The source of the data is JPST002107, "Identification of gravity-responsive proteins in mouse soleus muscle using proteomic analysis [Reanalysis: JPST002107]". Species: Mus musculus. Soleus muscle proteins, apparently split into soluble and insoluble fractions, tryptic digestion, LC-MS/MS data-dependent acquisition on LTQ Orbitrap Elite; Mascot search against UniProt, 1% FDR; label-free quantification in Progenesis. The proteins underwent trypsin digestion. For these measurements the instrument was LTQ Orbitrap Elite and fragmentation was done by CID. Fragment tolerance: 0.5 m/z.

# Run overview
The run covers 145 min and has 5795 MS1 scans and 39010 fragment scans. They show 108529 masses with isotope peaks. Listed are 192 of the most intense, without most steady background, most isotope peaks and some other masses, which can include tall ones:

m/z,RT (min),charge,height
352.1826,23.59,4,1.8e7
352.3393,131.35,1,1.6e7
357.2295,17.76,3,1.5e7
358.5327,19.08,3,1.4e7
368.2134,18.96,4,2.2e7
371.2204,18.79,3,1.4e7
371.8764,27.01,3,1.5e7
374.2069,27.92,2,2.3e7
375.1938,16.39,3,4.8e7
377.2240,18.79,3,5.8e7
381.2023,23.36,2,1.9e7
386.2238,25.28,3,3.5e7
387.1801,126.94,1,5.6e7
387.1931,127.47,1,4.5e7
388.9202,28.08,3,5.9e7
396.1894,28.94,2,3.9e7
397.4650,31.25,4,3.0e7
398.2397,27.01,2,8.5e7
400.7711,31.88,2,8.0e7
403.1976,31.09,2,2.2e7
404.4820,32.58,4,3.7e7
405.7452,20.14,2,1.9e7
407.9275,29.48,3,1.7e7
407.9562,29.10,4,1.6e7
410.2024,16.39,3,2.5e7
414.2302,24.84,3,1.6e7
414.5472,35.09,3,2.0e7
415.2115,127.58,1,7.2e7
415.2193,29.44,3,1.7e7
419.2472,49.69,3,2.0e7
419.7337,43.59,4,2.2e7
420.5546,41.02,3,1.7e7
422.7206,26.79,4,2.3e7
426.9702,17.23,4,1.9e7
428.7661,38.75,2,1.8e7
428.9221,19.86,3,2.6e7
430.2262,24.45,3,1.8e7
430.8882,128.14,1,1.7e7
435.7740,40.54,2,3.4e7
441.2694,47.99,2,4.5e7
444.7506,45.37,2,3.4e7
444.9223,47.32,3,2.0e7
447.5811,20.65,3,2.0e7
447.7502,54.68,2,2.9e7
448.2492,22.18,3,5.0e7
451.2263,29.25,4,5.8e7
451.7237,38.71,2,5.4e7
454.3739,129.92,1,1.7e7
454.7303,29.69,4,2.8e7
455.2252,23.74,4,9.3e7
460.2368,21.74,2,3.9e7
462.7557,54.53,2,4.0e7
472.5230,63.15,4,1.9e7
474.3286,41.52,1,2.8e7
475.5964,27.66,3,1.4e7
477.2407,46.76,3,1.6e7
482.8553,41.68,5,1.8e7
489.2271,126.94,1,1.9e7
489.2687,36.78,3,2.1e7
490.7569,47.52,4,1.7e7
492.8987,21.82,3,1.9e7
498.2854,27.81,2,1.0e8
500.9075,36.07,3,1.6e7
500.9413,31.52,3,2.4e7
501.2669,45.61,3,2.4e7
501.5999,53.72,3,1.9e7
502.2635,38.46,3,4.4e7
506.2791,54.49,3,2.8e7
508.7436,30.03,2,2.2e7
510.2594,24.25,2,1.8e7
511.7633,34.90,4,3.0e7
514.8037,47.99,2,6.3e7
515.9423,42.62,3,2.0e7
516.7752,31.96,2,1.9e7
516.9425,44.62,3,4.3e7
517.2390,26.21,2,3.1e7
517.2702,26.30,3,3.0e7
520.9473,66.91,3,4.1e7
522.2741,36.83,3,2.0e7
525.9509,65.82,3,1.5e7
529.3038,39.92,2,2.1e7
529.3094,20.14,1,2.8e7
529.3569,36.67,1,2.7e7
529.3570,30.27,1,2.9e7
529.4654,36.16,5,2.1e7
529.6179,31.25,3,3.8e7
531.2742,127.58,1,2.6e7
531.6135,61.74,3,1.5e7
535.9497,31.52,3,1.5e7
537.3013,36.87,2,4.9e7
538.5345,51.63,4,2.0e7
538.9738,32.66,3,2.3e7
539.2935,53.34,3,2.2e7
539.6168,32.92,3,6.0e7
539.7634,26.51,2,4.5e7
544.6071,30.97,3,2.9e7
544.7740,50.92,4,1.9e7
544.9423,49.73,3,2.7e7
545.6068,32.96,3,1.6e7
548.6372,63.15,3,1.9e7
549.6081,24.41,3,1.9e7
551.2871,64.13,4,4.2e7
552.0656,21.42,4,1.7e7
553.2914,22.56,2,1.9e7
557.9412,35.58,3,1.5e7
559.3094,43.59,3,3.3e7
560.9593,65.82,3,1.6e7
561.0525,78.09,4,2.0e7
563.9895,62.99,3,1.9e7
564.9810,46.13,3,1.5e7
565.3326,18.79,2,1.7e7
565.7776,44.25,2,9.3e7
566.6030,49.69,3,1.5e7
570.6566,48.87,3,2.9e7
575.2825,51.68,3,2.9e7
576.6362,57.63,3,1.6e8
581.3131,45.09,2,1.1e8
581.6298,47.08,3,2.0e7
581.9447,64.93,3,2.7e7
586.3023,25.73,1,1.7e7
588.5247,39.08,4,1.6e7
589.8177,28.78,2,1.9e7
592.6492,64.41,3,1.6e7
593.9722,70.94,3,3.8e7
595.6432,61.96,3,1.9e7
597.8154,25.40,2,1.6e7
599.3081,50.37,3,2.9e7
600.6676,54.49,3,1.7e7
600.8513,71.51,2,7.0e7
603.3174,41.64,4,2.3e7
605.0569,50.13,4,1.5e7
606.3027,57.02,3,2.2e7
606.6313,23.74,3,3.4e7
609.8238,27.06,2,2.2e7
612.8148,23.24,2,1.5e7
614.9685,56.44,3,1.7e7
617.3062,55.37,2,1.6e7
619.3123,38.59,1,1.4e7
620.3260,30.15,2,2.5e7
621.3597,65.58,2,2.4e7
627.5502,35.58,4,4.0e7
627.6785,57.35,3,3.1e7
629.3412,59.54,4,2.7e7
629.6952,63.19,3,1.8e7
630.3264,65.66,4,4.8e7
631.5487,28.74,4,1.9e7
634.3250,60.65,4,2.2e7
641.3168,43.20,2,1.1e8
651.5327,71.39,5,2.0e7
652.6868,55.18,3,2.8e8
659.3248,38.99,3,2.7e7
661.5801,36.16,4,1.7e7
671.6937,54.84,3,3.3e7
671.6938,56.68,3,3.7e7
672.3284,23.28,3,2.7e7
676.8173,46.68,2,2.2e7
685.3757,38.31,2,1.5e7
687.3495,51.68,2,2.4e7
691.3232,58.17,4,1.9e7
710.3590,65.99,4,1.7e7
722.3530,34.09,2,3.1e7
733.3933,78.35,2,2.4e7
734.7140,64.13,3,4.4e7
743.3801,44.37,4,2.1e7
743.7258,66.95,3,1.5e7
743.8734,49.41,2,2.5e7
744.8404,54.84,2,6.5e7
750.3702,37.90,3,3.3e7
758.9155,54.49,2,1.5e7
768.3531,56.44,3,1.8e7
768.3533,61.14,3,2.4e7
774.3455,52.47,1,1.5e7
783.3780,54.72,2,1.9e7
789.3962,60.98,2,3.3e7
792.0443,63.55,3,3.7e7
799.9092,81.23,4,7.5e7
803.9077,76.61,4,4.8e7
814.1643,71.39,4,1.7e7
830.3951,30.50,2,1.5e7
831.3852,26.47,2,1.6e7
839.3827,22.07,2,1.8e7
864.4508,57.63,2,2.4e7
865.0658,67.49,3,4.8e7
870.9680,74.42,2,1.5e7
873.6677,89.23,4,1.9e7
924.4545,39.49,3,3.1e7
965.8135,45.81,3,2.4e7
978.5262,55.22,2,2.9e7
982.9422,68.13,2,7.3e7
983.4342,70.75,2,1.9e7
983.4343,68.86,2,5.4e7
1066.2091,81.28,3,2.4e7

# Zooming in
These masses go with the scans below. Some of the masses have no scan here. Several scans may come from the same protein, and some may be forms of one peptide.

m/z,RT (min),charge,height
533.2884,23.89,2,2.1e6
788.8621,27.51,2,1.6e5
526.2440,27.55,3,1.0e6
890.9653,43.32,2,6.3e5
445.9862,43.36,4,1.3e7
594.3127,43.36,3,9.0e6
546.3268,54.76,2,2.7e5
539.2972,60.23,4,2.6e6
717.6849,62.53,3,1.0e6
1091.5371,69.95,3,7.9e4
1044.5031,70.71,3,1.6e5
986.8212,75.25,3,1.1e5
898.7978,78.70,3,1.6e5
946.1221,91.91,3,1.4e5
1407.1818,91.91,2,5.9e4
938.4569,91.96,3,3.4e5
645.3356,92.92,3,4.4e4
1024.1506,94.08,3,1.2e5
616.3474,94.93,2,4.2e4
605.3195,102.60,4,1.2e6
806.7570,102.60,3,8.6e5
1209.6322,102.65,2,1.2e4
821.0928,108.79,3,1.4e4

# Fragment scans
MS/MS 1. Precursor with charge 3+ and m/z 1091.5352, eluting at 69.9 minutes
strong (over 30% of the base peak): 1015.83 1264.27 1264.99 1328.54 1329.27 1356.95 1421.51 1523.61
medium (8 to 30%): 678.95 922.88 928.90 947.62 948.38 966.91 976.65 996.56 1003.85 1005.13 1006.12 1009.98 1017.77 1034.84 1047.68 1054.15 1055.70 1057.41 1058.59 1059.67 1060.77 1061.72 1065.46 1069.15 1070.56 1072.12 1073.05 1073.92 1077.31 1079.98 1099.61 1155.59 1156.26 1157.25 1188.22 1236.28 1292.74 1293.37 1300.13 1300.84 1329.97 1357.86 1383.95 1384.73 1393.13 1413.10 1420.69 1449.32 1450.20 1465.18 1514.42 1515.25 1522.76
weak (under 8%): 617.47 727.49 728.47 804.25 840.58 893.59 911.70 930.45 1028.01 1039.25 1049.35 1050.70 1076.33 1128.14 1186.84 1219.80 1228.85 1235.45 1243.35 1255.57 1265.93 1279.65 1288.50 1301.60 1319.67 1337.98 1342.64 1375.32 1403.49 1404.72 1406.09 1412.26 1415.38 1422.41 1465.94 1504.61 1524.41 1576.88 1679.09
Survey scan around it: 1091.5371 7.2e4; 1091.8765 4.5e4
Possible sequences: no reliable match

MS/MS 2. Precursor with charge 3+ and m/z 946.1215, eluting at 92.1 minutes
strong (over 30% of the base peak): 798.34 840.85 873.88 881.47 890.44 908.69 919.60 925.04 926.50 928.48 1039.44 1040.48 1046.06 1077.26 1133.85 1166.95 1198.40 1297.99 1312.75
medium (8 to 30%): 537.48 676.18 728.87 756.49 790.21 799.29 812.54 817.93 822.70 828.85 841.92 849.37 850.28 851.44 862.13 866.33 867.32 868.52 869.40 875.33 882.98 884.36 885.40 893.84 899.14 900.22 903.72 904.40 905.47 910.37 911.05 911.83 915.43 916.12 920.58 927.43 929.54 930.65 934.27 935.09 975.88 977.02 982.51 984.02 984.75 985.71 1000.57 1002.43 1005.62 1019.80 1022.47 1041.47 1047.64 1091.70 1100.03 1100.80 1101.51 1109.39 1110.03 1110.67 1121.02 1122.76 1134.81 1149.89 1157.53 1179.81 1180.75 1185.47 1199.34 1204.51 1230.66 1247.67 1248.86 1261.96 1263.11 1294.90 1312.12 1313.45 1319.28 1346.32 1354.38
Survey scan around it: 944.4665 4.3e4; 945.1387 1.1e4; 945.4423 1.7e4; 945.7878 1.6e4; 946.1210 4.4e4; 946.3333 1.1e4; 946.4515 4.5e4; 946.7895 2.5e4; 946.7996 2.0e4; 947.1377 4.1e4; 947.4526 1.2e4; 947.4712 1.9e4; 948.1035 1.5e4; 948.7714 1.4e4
Possible sequences:
#1 SINYC[Carbamidomethyl]ETPKFQLDTVLQNFSSDTK via the M+1 peak (fairly confident, 85%)
Protein: Nebulin (Neb, A0A571BF46)
Peaks accounted for: 798.34 is y7+, 799.29 is y7+ 13C, 849.37 is b14++, 850.28 is b7-H2O+, 851.44 is b7-H2O+ 13C, 899.14 is b15++, 926.50 is y8+, 927.43 is y8+ 13C, 984.75 is y17++, 1039.44 is y9+, 1040.48 is y9+ 13C, 1179.81 is y20++

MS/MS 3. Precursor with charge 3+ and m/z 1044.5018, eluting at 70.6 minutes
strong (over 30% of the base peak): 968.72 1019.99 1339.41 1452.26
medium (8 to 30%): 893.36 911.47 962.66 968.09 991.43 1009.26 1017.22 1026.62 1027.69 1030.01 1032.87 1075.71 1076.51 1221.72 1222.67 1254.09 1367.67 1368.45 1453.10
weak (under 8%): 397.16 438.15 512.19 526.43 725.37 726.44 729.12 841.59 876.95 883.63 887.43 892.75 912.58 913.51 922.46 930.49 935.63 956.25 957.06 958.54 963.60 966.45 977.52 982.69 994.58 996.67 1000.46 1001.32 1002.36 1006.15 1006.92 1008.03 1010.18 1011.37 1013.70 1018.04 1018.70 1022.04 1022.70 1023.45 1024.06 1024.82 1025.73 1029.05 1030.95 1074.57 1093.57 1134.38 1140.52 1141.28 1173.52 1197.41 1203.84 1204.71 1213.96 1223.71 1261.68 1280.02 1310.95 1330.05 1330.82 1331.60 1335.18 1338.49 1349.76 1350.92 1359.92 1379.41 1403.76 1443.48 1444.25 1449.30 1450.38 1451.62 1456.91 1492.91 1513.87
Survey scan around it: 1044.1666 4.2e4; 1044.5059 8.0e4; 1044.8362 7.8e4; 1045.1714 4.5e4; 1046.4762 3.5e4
Possible sequences:
#1 NNPEPWNKLGPN[Deamidated]EQYKFYSVNVDYSK (tentative, 60%)
#2 NNPEPWNKLGPNEQ[Deamidated]YKFYSVNVDYSK (doubtful, 30%)
Too few site-determining ions to place the modification firmly.
Protein: Cytochrome c oxidase subunit NDUFA4 (Ndufa4, Q62425)
Peaks accounted for, taking the likeliest candidate: 397.16 is y3+, 512.19 is y4+, 725.37 is y6+, 726.44 is y6+ 13C, 893.36 is y22+++ or y8-H2O+, 911.47 is y8+, 912.58 is y8+ 13C, 962.66 is y24-H2O+++ or b8-H2O+, 968.72 is y24+++, 991.43 is y16++, 1019.99 is y17++, 1074.57 is y9+, 1075.71 is b9-H2O+, 1076.51 is y18++ or b9-NH3+, 1093.57 is b9+, 1221.72 is y10+, 1222.67 is y10+ 13C, 1339.41 is y22++, 1349.76 is y11+, 1350.92 is y11+ 13C, 1368.45 is b23++, 1403.76 is y23++, 1452.26 is y24++

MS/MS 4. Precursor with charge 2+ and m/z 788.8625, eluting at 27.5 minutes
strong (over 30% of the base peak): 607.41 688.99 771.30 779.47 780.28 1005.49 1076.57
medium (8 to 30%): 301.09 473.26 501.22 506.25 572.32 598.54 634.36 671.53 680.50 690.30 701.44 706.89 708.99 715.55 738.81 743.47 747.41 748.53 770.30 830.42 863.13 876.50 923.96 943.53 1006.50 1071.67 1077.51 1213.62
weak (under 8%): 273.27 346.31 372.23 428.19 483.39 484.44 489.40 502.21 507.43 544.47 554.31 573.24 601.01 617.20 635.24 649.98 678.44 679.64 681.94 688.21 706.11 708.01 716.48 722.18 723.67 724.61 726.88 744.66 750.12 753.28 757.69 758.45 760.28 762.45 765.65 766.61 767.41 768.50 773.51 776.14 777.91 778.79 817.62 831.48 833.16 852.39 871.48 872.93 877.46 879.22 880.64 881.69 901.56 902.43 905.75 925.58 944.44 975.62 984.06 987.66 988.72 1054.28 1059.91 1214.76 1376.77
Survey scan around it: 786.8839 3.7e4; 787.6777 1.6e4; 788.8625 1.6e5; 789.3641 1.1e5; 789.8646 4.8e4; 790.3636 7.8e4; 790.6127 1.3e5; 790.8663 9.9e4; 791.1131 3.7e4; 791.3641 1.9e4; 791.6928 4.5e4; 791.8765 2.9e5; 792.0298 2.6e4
Possible sequences:
#1 TVYHAEEIQC[Carbamidomethyl]NGR (confident, 99%)
Protein: Cysteine and glycine-rich protein 3 (Csrp3, P50462)
Peaks accounted for: 473.26 is a4+, 483.39 is b4-H2O+, 501.22 is b4+, 502.21 is b4+ 13C, 506.25 is y4+, 507.43 is y4+ 13C, 554.31 is b5-H2O+, 572.32 is b5+, 573.24 is b5+ 13C, 598.54 is y10-H2O++, 607.41 is y10++, 634.36 is y5+, 635.24 is y5+ 13C, 688.99 is y11++, 701.44 is b6+, 747.41 is y6+, 748.53 is y6+ 13C, 779.47 is prec-H2O++, 830.42 is b7+, 831.48 is b7+ 13C, 876.50 is y7+, 877.46 is y7+ 13C, 925.58 is b8-H2O+, 943.53 is b8+, 944.44 is b8+ 13C, 1005.49 is y8+, 1006.50 is y8+ 13C, 1071.67 is b9+, 1076.57 is y9+, 1077.51 is y9+ 13C, 1213.62 is y10+, 1214.76 is y10+ 13C, 1376.77 is y11+

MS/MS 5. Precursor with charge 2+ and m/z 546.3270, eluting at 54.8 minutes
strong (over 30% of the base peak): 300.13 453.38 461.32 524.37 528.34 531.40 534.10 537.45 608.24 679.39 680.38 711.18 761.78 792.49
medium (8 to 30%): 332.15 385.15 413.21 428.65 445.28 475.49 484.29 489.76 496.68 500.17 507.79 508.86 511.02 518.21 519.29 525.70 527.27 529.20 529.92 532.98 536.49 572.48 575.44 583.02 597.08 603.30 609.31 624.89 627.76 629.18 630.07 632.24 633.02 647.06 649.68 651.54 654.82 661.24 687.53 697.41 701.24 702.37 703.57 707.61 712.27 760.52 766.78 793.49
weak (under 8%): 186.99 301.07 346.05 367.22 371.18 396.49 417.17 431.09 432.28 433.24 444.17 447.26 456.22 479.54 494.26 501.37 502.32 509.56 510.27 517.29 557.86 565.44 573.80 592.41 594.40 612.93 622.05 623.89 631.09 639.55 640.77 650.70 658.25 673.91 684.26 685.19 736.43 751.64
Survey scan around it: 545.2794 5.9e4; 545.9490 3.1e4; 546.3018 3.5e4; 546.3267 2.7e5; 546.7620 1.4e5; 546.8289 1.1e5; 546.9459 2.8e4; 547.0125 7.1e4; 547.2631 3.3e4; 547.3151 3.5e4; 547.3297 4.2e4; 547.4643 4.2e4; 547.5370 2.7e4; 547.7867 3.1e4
Possible sequences:
#1 ADLIAYLK[Carbamidomethyl]K (leaning, 70%)
Protein: Cytochrome c, somatic (Cycs, P62897), if the peptide is right
Peaks accounted for: 186.99 is b2+, 300.13 is b3+, 332.15 is y2+, 413.21 is b4+, 445.28 is y3+, 453.38 is y7++, 456.22 is a5+, 484.29 is b5+, 511.02 is y8++, 537.45 is prec-H2O++, 608.24 is y4+, 609.31 is y4+ 13C, 679.39 is y5+, 680.38 is y5+ 13C, 792.49 is y6+, 793.49 is y6+ 13C

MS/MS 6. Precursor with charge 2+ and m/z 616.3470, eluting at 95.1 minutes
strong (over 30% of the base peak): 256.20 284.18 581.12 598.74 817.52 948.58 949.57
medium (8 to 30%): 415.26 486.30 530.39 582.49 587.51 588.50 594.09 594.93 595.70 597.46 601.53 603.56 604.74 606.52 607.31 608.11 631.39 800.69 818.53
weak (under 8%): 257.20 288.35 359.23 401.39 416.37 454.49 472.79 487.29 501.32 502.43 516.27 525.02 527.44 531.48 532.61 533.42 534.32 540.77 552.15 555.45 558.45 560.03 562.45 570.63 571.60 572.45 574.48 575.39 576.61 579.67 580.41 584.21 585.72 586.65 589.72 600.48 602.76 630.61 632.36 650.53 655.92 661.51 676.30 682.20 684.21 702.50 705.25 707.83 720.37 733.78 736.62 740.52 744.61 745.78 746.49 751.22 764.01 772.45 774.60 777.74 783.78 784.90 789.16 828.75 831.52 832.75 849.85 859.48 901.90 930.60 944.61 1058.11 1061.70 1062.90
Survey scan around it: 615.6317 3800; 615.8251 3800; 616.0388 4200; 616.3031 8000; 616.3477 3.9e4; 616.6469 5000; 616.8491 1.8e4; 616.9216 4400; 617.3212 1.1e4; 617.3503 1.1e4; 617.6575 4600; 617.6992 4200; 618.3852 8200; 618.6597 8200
Possible sequences:
#1 [Carbamidomethyl]-ILMWTELIR (leaning, 65%)
Protein: NADH dehydrogenase [ubiquinone] iron-sulfur protein 8, mitochondrial (Ndufs8, Q8K3J1), if the peptide is right
Peaks accounted for: 256.20 is a2+, 284.18 is b2+, 288.35 is y2+, 401.39 is y3+, 415.26 is b3+, 416.37 is b3+ 13C, 530.39 is y4+, 631.39 is y5+, 632.36 is y5+ 13C, 702.50 is b5+, 817.52 is y6+, 818.53 is y6+ 13C, 831.52 is b6+, 930.60 is y7-H2O+, 944.61 is b7+, 948.58 is y7+, 949.57 is y7+ 13C, 1061.70 is y8+

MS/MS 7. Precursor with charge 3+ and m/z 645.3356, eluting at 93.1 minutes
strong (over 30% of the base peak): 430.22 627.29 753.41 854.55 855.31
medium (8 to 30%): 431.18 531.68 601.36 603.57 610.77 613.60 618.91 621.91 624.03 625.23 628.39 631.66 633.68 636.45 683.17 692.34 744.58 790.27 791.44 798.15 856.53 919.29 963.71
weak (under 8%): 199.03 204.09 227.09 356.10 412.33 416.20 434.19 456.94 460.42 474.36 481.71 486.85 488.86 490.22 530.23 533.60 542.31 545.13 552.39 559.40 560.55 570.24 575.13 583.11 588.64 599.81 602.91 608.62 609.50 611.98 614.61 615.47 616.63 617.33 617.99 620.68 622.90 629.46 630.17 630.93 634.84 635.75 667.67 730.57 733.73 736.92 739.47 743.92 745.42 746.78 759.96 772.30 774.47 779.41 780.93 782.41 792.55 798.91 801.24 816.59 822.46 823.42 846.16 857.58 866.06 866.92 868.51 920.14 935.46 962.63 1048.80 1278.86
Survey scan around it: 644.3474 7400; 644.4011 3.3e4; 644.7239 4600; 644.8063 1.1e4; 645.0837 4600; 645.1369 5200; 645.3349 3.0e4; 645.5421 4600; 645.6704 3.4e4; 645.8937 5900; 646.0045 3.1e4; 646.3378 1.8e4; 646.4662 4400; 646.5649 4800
Possible sequences:
#1 PEETILNAFKVFDPEGK (confident, 99%)
Protein: Myosin regulatory light chain 2, ventricular/cardiac muscle isoform (Myl2, P51667)
Peaks accounted for: 199.03 is a2+, 204.09 is y2+, 227.09 is b2+, 356.10 is b3+, 430.22 is y4+, 431.18 is y4+ 13C, 545.13 is y5+, 570.24 is b5+, 621.91 is b11++, 683.17 is b6+ or y12++, 692.34 is y6+, 739.47 is y13++, 790.27 is y14++, 854.55 is y15++, 919.29 is y8+ or y16++

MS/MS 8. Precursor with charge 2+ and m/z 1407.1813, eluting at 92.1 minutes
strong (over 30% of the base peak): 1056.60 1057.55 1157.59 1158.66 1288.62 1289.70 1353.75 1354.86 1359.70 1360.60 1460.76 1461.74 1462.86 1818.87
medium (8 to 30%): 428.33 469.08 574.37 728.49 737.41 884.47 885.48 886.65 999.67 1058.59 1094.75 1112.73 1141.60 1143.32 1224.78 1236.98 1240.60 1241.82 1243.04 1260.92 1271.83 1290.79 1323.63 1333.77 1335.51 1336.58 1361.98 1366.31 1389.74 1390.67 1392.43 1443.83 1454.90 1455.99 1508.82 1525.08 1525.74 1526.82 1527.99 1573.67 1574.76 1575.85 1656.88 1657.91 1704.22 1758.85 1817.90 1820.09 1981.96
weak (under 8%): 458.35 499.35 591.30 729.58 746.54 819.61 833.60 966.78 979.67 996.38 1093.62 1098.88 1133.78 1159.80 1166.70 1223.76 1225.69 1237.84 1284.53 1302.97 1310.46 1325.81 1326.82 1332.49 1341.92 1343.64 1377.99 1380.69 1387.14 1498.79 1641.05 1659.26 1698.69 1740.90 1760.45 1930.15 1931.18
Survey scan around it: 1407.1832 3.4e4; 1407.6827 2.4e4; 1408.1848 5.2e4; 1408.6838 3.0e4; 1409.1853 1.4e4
Possible sequences:
#1 IVEYLQSYDEITAMTGDGVNDAPALK (confident, 99%)
Protein: Sarcoplasmic/endoplasmic reticulum calcium ATPase 1 (Atp2a1, Q8R429)
Peaks accounted for: 428.33 is y4+, 499.35 is y5+, 728.49 is y7+ or b6-H2O+, 746.54 is b6+, 833.60 is b7+, 884.47 is y9+, 979.67 is b8-NH3+, 999.67 is y10+, 1056.60 is y11+, 1093.62 is b9-H2O+, 1157.59 is y12+, 1240.60 is b10+, 1288.62 is y13+, 1289.70 is y13+ 13C, 1325.81 is a11+, 1353.75 is b11+, 1359.70 is y14+, 1360.60 is y14+ 13C, 1460.76 is y15+, 1461.74 is y15+ 13C, 1508.82 is b13-NH3+, 1525.74 is b13+, 1656.88 is b14+, 1657.91 is b14+ 13C, 1740.90 is b15-NH3+, 1817.90 is y18+

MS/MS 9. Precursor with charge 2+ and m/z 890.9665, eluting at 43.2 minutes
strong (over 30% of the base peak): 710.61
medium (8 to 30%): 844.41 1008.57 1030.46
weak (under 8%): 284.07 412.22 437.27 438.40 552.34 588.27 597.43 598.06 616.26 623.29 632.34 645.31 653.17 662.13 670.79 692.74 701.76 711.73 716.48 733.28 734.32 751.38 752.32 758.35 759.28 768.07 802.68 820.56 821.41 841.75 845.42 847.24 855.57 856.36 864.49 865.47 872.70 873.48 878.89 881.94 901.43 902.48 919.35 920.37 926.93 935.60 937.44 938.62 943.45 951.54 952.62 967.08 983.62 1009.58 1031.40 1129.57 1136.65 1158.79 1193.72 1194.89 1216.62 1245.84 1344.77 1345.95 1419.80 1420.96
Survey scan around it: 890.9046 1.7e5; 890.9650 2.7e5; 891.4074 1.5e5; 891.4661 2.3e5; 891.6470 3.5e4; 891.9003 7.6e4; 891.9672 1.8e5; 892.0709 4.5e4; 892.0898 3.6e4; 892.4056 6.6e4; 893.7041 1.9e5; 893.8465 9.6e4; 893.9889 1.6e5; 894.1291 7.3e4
Possible sequences:
#1 VFDPEGKGSLKADYVR (confident, 99%)
Protein: Myosin regulatory light chain 2, ventricular/cardiac muscle isoform (Myl2, P51667)
Peaks accounted for: 437.27 is y3+, 438.40 is y3+ 13C, 597.43 is y11++, 623.29 is y5+, 710.61 is y13++, 751.38 is y6+, 752.32 is y6+ 13C, 768.07 is y14++, 864.49 is y7+, 865.47 is y7+ 13C, 951.54 is y8+, 952.62 is y8+ 13C, 1008.57 is y9+, 1009.58 is y9+ 13C, 1030.46 is b10+, 1031.40 is b10+ 13C, 1193.72 is y11+, 1194.89 is y11+ 13C, 1344.77 is b13+, 1345.95 is b13+ 13C

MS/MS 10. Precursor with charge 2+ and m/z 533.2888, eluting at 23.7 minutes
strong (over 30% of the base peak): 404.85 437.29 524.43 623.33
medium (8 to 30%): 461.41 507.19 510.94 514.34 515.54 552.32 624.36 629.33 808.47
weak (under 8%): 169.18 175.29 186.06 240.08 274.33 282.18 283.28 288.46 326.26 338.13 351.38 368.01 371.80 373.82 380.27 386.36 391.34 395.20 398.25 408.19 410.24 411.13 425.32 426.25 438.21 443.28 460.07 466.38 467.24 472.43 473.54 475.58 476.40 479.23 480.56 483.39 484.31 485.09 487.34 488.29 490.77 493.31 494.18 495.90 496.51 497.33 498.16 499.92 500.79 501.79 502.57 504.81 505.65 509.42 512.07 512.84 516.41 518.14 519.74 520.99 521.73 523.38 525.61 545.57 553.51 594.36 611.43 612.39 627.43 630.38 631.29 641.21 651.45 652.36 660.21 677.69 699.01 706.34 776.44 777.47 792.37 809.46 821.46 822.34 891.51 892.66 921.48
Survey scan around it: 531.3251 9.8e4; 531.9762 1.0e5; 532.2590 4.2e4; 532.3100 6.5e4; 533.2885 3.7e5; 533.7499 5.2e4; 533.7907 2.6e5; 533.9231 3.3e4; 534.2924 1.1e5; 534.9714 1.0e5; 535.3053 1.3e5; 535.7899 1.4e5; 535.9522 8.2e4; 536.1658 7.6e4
Against scan 9, the neutral mass is about 715.36 Da lighter. Recurring here: scan 9's y3+ and y5+. Moved by the same mass: scan 9's b13+ to 629.33 (b6+ here).
Possible sequences:
#1 GSLK[Carbamidomethyl]ADYVR (fairly confident, 90%)
Protein: Myosin regulatory light chain 2, ventricular/cardiac muscle isoform (Myl2, P51667)
Peaks accounted for: 175.29 is y1+, 404.85 is y6++, 425.32 is b4-H2O+, 426.25 is b4-NH3+, 437.29 is y3+, 438.21 is y3+ 13C, 461.41 is y7++, 497.33 is b5-NH3+, 514.34 is b5+, 524.43 is prec-H2O++, 552.32 is y4+, 553.51 is y4+ 13C, 611.43 is b6-H2O+, 623.33 is y5+, 624.36 is y5+ 13C, 629.33 is b6+, 630.38 is b6+ 13C, 792.37 is b7+, 808.47 is y6+, 809.46 is y6+ 13C, 891.51 is b8+, 892.66 is b8+ 13C

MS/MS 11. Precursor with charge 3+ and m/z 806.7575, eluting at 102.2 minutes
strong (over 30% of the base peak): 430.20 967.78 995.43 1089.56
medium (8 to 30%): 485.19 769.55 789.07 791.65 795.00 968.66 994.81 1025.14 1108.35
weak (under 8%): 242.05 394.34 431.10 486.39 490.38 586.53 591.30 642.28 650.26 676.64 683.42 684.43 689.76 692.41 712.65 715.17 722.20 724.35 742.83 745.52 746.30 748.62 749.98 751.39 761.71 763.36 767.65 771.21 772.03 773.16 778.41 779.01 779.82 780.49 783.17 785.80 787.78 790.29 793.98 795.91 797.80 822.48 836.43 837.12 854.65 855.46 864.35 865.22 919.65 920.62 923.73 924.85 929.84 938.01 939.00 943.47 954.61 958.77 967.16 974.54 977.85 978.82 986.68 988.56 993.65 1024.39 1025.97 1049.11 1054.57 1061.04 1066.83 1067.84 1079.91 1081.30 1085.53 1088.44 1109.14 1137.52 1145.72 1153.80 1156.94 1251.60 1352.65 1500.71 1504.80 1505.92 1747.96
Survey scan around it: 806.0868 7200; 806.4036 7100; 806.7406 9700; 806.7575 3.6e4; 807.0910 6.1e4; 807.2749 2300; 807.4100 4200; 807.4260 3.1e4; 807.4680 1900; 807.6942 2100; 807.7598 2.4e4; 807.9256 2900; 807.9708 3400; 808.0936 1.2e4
Relative to scan 7, this peptide measures about 484.27 Da heavier. The peaks in common include scan 7's y4+, y6+ and y15++. Shifted by that mass: scan 7's b5+ to 1054.57 (b10+ here).
Possible sequences:
#1 LKGADPEETILNAFKVFDPEGK (confident, 99%)
Protein: Myosin regulatory light chain 2, ventricular/cardiac muscle isoform (Myl2, P51667)
Peaks accounted for: 430.20 is y4+, 431.10 is y4+ 13C, 485.19 is b5+, 692.41 is y6+, 769.55 is y21+++, 791.65 is y7+, 854.65 is y15++, 919.65 is y8+, 920.62 is y8+ 13C, 967.78 is y17++, 995.43 is b18++, 1025.14 is y18++, 1054.57 is b10+, 1108.35 is b20++, 1137.52 is y10+, 1251.60 is y11+, 1352.65 is b13+

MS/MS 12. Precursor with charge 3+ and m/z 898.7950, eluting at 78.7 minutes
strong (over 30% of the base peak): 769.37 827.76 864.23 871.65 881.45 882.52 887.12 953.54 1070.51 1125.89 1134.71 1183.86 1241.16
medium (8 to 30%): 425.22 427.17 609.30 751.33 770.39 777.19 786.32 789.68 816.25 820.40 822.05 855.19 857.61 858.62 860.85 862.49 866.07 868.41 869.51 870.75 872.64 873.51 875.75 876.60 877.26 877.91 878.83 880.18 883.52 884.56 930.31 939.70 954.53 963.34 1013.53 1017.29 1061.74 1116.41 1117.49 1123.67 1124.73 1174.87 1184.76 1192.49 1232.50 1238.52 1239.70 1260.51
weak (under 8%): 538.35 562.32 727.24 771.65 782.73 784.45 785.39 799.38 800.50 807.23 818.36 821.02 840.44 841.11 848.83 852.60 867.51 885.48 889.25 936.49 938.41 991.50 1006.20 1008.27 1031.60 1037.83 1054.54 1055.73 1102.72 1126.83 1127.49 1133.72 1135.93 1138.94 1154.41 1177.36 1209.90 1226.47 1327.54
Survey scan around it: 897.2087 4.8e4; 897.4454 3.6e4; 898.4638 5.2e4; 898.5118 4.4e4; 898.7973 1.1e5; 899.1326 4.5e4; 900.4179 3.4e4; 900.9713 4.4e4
Possible sequences:
#1 NVNVQN[Deamidated]FHTSWKDGLALC[Carbamidomethyl]ALIHR (leaning, 65%)
#2 NVNVQ[Deamidated]NFHTSWKDGLALC[Carbamidomethyl]ALIHR (doubtful, 5%)
Too few site-determining ions to place the modification firmly.
Protein: Alpha-actinin-3 (Actn3, O88990), if the peptide is right
Peaks accounted for, taking the likeliest candidate: 425.22 is y3+, 427.17 is b4+, 609.30 is y5+, 769.37 is y6+, 770.39 is y6+ 13C, 777.19 is y13++, 786.32 is b13++, 799.38 is b7-H2O+, 820.40 is y14++, 827.76 is y21+++, 871.65 is b15++, 882.52 is y7+, 883.52 is y7+ 13C, 939.70 is y16++, 953.54 is y8+, 963.34 is b17++, 1013.53 is y17++, 1070.51 is y18++, 1123.67 is y10+, 1124.73 is y10+ 13C, 1134.71 is y19++, 1192.49 is b21++, 1238.52 is y11+, 1239.70 is y11+ 13C, 1241.16 is y21++, 1260.51 is b22++

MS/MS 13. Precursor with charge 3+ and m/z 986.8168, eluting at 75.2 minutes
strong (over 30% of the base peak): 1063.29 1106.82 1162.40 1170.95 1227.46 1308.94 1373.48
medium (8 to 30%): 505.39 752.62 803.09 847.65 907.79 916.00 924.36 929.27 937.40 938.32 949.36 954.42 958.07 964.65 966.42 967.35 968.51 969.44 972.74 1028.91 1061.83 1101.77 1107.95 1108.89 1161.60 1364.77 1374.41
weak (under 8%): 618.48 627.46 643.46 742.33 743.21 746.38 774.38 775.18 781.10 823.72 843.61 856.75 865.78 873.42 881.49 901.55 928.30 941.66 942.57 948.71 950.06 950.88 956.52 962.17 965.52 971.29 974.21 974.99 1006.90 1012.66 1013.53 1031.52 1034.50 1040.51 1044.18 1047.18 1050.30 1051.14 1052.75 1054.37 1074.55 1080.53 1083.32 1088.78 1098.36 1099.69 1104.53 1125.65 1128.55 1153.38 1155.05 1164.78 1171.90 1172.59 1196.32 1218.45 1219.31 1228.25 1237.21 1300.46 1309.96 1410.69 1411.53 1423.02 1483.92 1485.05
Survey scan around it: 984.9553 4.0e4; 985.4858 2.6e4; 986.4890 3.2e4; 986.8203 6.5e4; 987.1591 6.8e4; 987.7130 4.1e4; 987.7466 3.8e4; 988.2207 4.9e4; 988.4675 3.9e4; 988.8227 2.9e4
Possible sequences:
#1 IVEYLQSYDEITAM[Oxidation]TGDGVN[Deamidated]DAPALKK (fairly confident, 90%)
Protein: Sarcoplasmic/endoplasmic reticulum calcium ATPase 1 (Atp2a1, Q8R429)
Peaks accounted for: 505.39 is b4+, 618.48 is b5+, 627.46 is y6+, 742.33 is y7+, 743.21 is y7+ 13C, 746.38 is b6+, 924.36 is y18++, 949.36 is y26+++, 956.52 is y9+, 964.65 is b17-H2O++, 968.51 is a8+, 1063.29 is y20++, 1106.82 is y21++, 1128.55 is y11+, 1170.95 is y22++, 1227.46 is y23++, 1308.94 is y24++, 1364.77 is y25-H2O++, 1373.48 is y25++

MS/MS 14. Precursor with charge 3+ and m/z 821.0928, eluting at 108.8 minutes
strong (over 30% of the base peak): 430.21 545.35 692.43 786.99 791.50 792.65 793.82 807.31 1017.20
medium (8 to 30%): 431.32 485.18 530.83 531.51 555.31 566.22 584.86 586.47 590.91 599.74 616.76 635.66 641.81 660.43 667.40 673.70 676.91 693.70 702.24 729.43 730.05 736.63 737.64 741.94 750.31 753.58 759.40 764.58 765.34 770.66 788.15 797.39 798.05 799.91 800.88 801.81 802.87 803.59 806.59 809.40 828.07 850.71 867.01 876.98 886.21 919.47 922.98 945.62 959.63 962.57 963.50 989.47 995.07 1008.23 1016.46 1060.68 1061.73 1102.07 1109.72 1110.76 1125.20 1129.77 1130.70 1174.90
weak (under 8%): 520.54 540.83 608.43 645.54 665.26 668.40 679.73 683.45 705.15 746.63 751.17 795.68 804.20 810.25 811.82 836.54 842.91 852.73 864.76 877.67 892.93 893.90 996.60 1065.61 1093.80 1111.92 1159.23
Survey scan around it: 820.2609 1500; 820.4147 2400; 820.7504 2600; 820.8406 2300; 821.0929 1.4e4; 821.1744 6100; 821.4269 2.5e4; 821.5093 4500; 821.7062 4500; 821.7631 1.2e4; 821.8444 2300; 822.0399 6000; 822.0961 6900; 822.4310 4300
Compared with scan 11, the neutral mass is about 43.01 Da heavier. Recurring here: that scan's y4+, y6+ and y7+. Moved by the same mass, divided by the ion's charge: that scan's b20++ to 1129.77, y8+ to 962.57.
Possible sequences:
#1 LKGADPEETILNAFK[Carbamyl]VFDPEGK (fairly confident, 90%)
Protein: Myosin regulatory light chain 2, ventricular/cardiac muscle isoform (Myl2, P51667)
Peaks accounted for: 430.21 is y4+, 431.32 is y4+ 13C, 545.35 is y5+, 676.91 is b13++, 683.45 is a7+, 692.43 is y6+, 791.50 is y7+, 962.57 is y8+, 963.50 is y8+ 13C, 1109.72 is y9+, 1129.77 is b20++, 1174.90 is y21++

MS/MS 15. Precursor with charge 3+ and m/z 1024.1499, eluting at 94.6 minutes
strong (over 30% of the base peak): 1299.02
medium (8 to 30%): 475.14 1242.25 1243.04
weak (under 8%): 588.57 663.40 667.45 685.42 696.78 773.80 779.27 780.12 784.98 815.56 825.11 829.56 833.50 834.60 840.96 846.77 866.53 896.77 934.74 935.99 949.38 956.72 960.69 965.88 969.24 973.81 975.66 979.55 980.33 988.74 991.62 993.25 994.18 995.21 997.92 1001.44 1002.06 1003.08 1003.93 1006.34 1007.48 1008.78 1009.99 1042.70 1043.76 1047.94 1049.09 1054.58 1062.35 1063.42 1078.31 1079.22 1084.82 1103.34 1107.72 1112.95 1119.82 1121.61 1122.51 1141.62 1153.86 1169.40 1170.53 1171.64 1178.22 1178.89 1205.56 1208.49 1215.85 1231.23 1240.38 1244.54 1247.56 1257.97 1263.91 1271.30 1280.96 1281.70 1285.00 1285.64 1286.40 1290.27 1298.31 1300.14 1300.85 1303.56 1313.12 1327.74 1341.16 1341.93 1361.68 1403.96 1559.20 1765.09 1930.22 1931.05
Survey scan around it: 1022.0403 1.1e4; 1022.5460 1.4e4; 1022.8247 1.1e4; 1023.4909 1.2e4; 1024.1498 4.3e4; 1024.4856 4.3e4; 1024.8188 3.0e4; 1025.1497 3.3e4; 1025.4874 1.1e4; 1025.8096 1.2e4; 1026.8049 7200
Possible sequences:
#1 YREVN[Deamidated]GLPIMESNYFDPSKIQLPEDD (tentative, 40%)
Protein: NADH dehydrogenase [ubiquinone] 1 beta subcomplex subunit 11, mitochondrial (Ndufb11, O09111), if the peptide is right
Peaks accounted for: 475.14 is y4+, 833.50 is b7+, 965.88 is b16++, 1121.61 is b19++, 1141.62 is y10+, 1178.22 is b20++, 1242.25 is b21++, 1285.64 is b11-H2O+, 1299.02 is b22++, 1303.56 is b11+

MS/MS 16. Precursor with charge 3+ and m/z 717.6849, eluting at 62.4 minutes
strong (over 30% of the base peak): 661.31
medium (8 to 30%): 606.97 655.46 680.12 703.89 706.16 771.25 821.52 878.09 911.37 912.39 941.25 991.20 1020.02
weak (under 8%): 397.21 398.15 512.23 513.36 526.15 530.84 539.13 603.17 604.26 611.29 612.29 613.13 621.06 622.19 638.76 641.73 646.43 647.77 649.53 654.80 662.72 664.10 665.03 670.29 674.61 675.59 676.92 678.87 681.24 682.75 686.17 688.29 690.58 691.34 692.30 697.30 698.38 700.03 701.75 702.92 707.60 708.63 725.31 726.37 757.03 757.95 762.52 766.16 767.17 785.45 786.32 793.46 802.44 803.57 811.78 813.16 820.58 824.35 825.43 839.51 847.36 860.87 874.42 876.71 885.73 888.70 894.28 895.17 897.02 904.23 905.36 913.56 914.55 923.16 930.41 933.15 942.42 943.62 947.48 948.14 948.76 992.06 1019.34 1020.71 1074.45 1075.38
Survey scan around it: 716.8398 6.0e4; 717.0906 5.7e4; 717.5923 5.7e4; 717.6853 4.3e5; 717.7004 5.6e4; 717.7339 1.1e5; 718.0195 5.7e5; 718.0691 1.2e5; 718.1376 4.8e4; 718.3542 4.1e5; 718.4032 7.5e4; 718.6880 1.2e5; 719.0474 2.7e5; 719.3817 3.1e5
Possible sequences:
#1 LGPNEQYKFYSVNVDYSK (confident, 99%)
Protein: Cytochrome c oxidase subunit NDUFA4 (Ndufa4, Q62425)
Peaks accounted for: 397.21 is y3+, 512.23 is y4+, 513.36 is y4+ 13C, 655.46 is b11-H2O++, 661.31 is y16+++, 680.12 is y17+++, 725.31 is y6+, 726.37 is y6+ 13C, 771.25 is b13++, 824.35 is y7+, 825.43 is y7+ 13C, 878.09 is b15++, 911.37 is y8+, 930.41 is b8+, 991.20 is y16++, 1074.45 is y9+, 1075.38 is y9+ 13C

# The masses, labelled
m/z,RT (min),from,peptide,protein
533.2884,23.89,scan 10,GSLK[Carbamidomethyl]ADYVR,Myl2
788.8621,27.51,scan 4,TVYHAEEIQC[Carbamidomethyl]NGR,Csrp3
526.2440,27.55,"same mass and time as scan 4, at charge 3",TVYHAEEIQC[Carbamidomethyl]NGR,Csrp3
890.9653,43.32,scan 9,VFDPEGKGSLKADYVR,Myl2
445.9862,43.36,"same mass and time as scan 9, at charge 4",VFDPEGKGSLKADYVR,Myl2
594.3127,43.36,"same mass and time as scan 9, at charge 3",VFDPEGKGSLKADYVR,Myl2
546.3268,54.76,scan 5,ADLIAYLK[Carbamidomethyl]K (uncertain),"Cycs, if the peptide is right"
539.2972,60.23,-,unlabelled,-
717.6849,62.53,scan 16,LGPNEQYKFYSVNVDYSK,Ndufa4
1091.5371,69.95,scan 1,unlabelled,-
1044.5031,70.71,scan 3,NNPEPWNKLGPN[Deamidated]EQYKFYSVNVDYSK (site uncertain),Ndufa4
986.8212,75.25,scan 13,IVEYLQSYDEITAM[Oxidation]TGDGVN[Deamidated]DAPALKK,Atp2a1
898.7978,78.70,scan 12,NVNVQN[Deamidated]FHTSWKDGLALC[Carbamidomethyl]ALIHR (uncertain),"Actn3, if the peptide is right"
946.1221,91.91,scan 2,SINYC[Carbamidomethyl]ETPKFQLDTVLQNFSSDTK via the M+1 peak,Neb
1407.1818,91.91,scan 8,IVEYLQSYDEITAMTGDGVNDAPALK,Atp2a1
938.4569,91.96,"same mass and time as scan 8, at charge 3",IVEYLQSYDEITAMTGDGVNDAPALK,Atp2a1
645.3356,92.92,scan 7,PEETILNAFKVFDPEGK,Myl2
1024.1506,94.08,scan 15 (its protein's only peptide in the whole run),YREVN[Deamidated]GLPIMESNYFDPSKIQLPEDD (only a guess),"Ndufb11, if the peptide is right (rests on one peptide)"
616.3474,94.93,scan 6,[Carbamidomethyl]-ILMWTELIR (uncertain),"Ndufs8, if the peptide is right"
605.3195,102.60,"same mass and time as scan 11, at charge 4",LKGADPEETILNAFKVFDPEGK,Myl2
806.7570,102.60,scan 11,LKGADPEETILNAFKVFDPEGK,Myl2
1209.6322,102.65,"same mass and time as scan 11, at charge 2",LKGADPEETILNAFKVFDPEGK,Myl2
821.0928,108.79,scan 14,LKGADPEETILNAFK[Carbamyl]VFDPEGK,Myl2

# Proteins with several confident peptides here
- Scans 3 and 16: 2 peptides of Cytochrome c oxidase subunit NDUFA4 (Ndufa4, Q62425). These scans cover residues 49-74 of its 82 residues.
- Scans 7, 9, 10, 11 and 14: 4 peptides of Myosin regulatory light chain 2, ventricular/cardiac muscle isoform (Myl2, P51667). These scans cover residues 90-120 of its 166 residues.
- Scans 8 and 13: 2 peptides of Sarcoplasmic/endoplasmic reticulum calcium ATPase 1 (Atp2a1, Q8R429). These scans cover residues 687-713 of its 994 residues.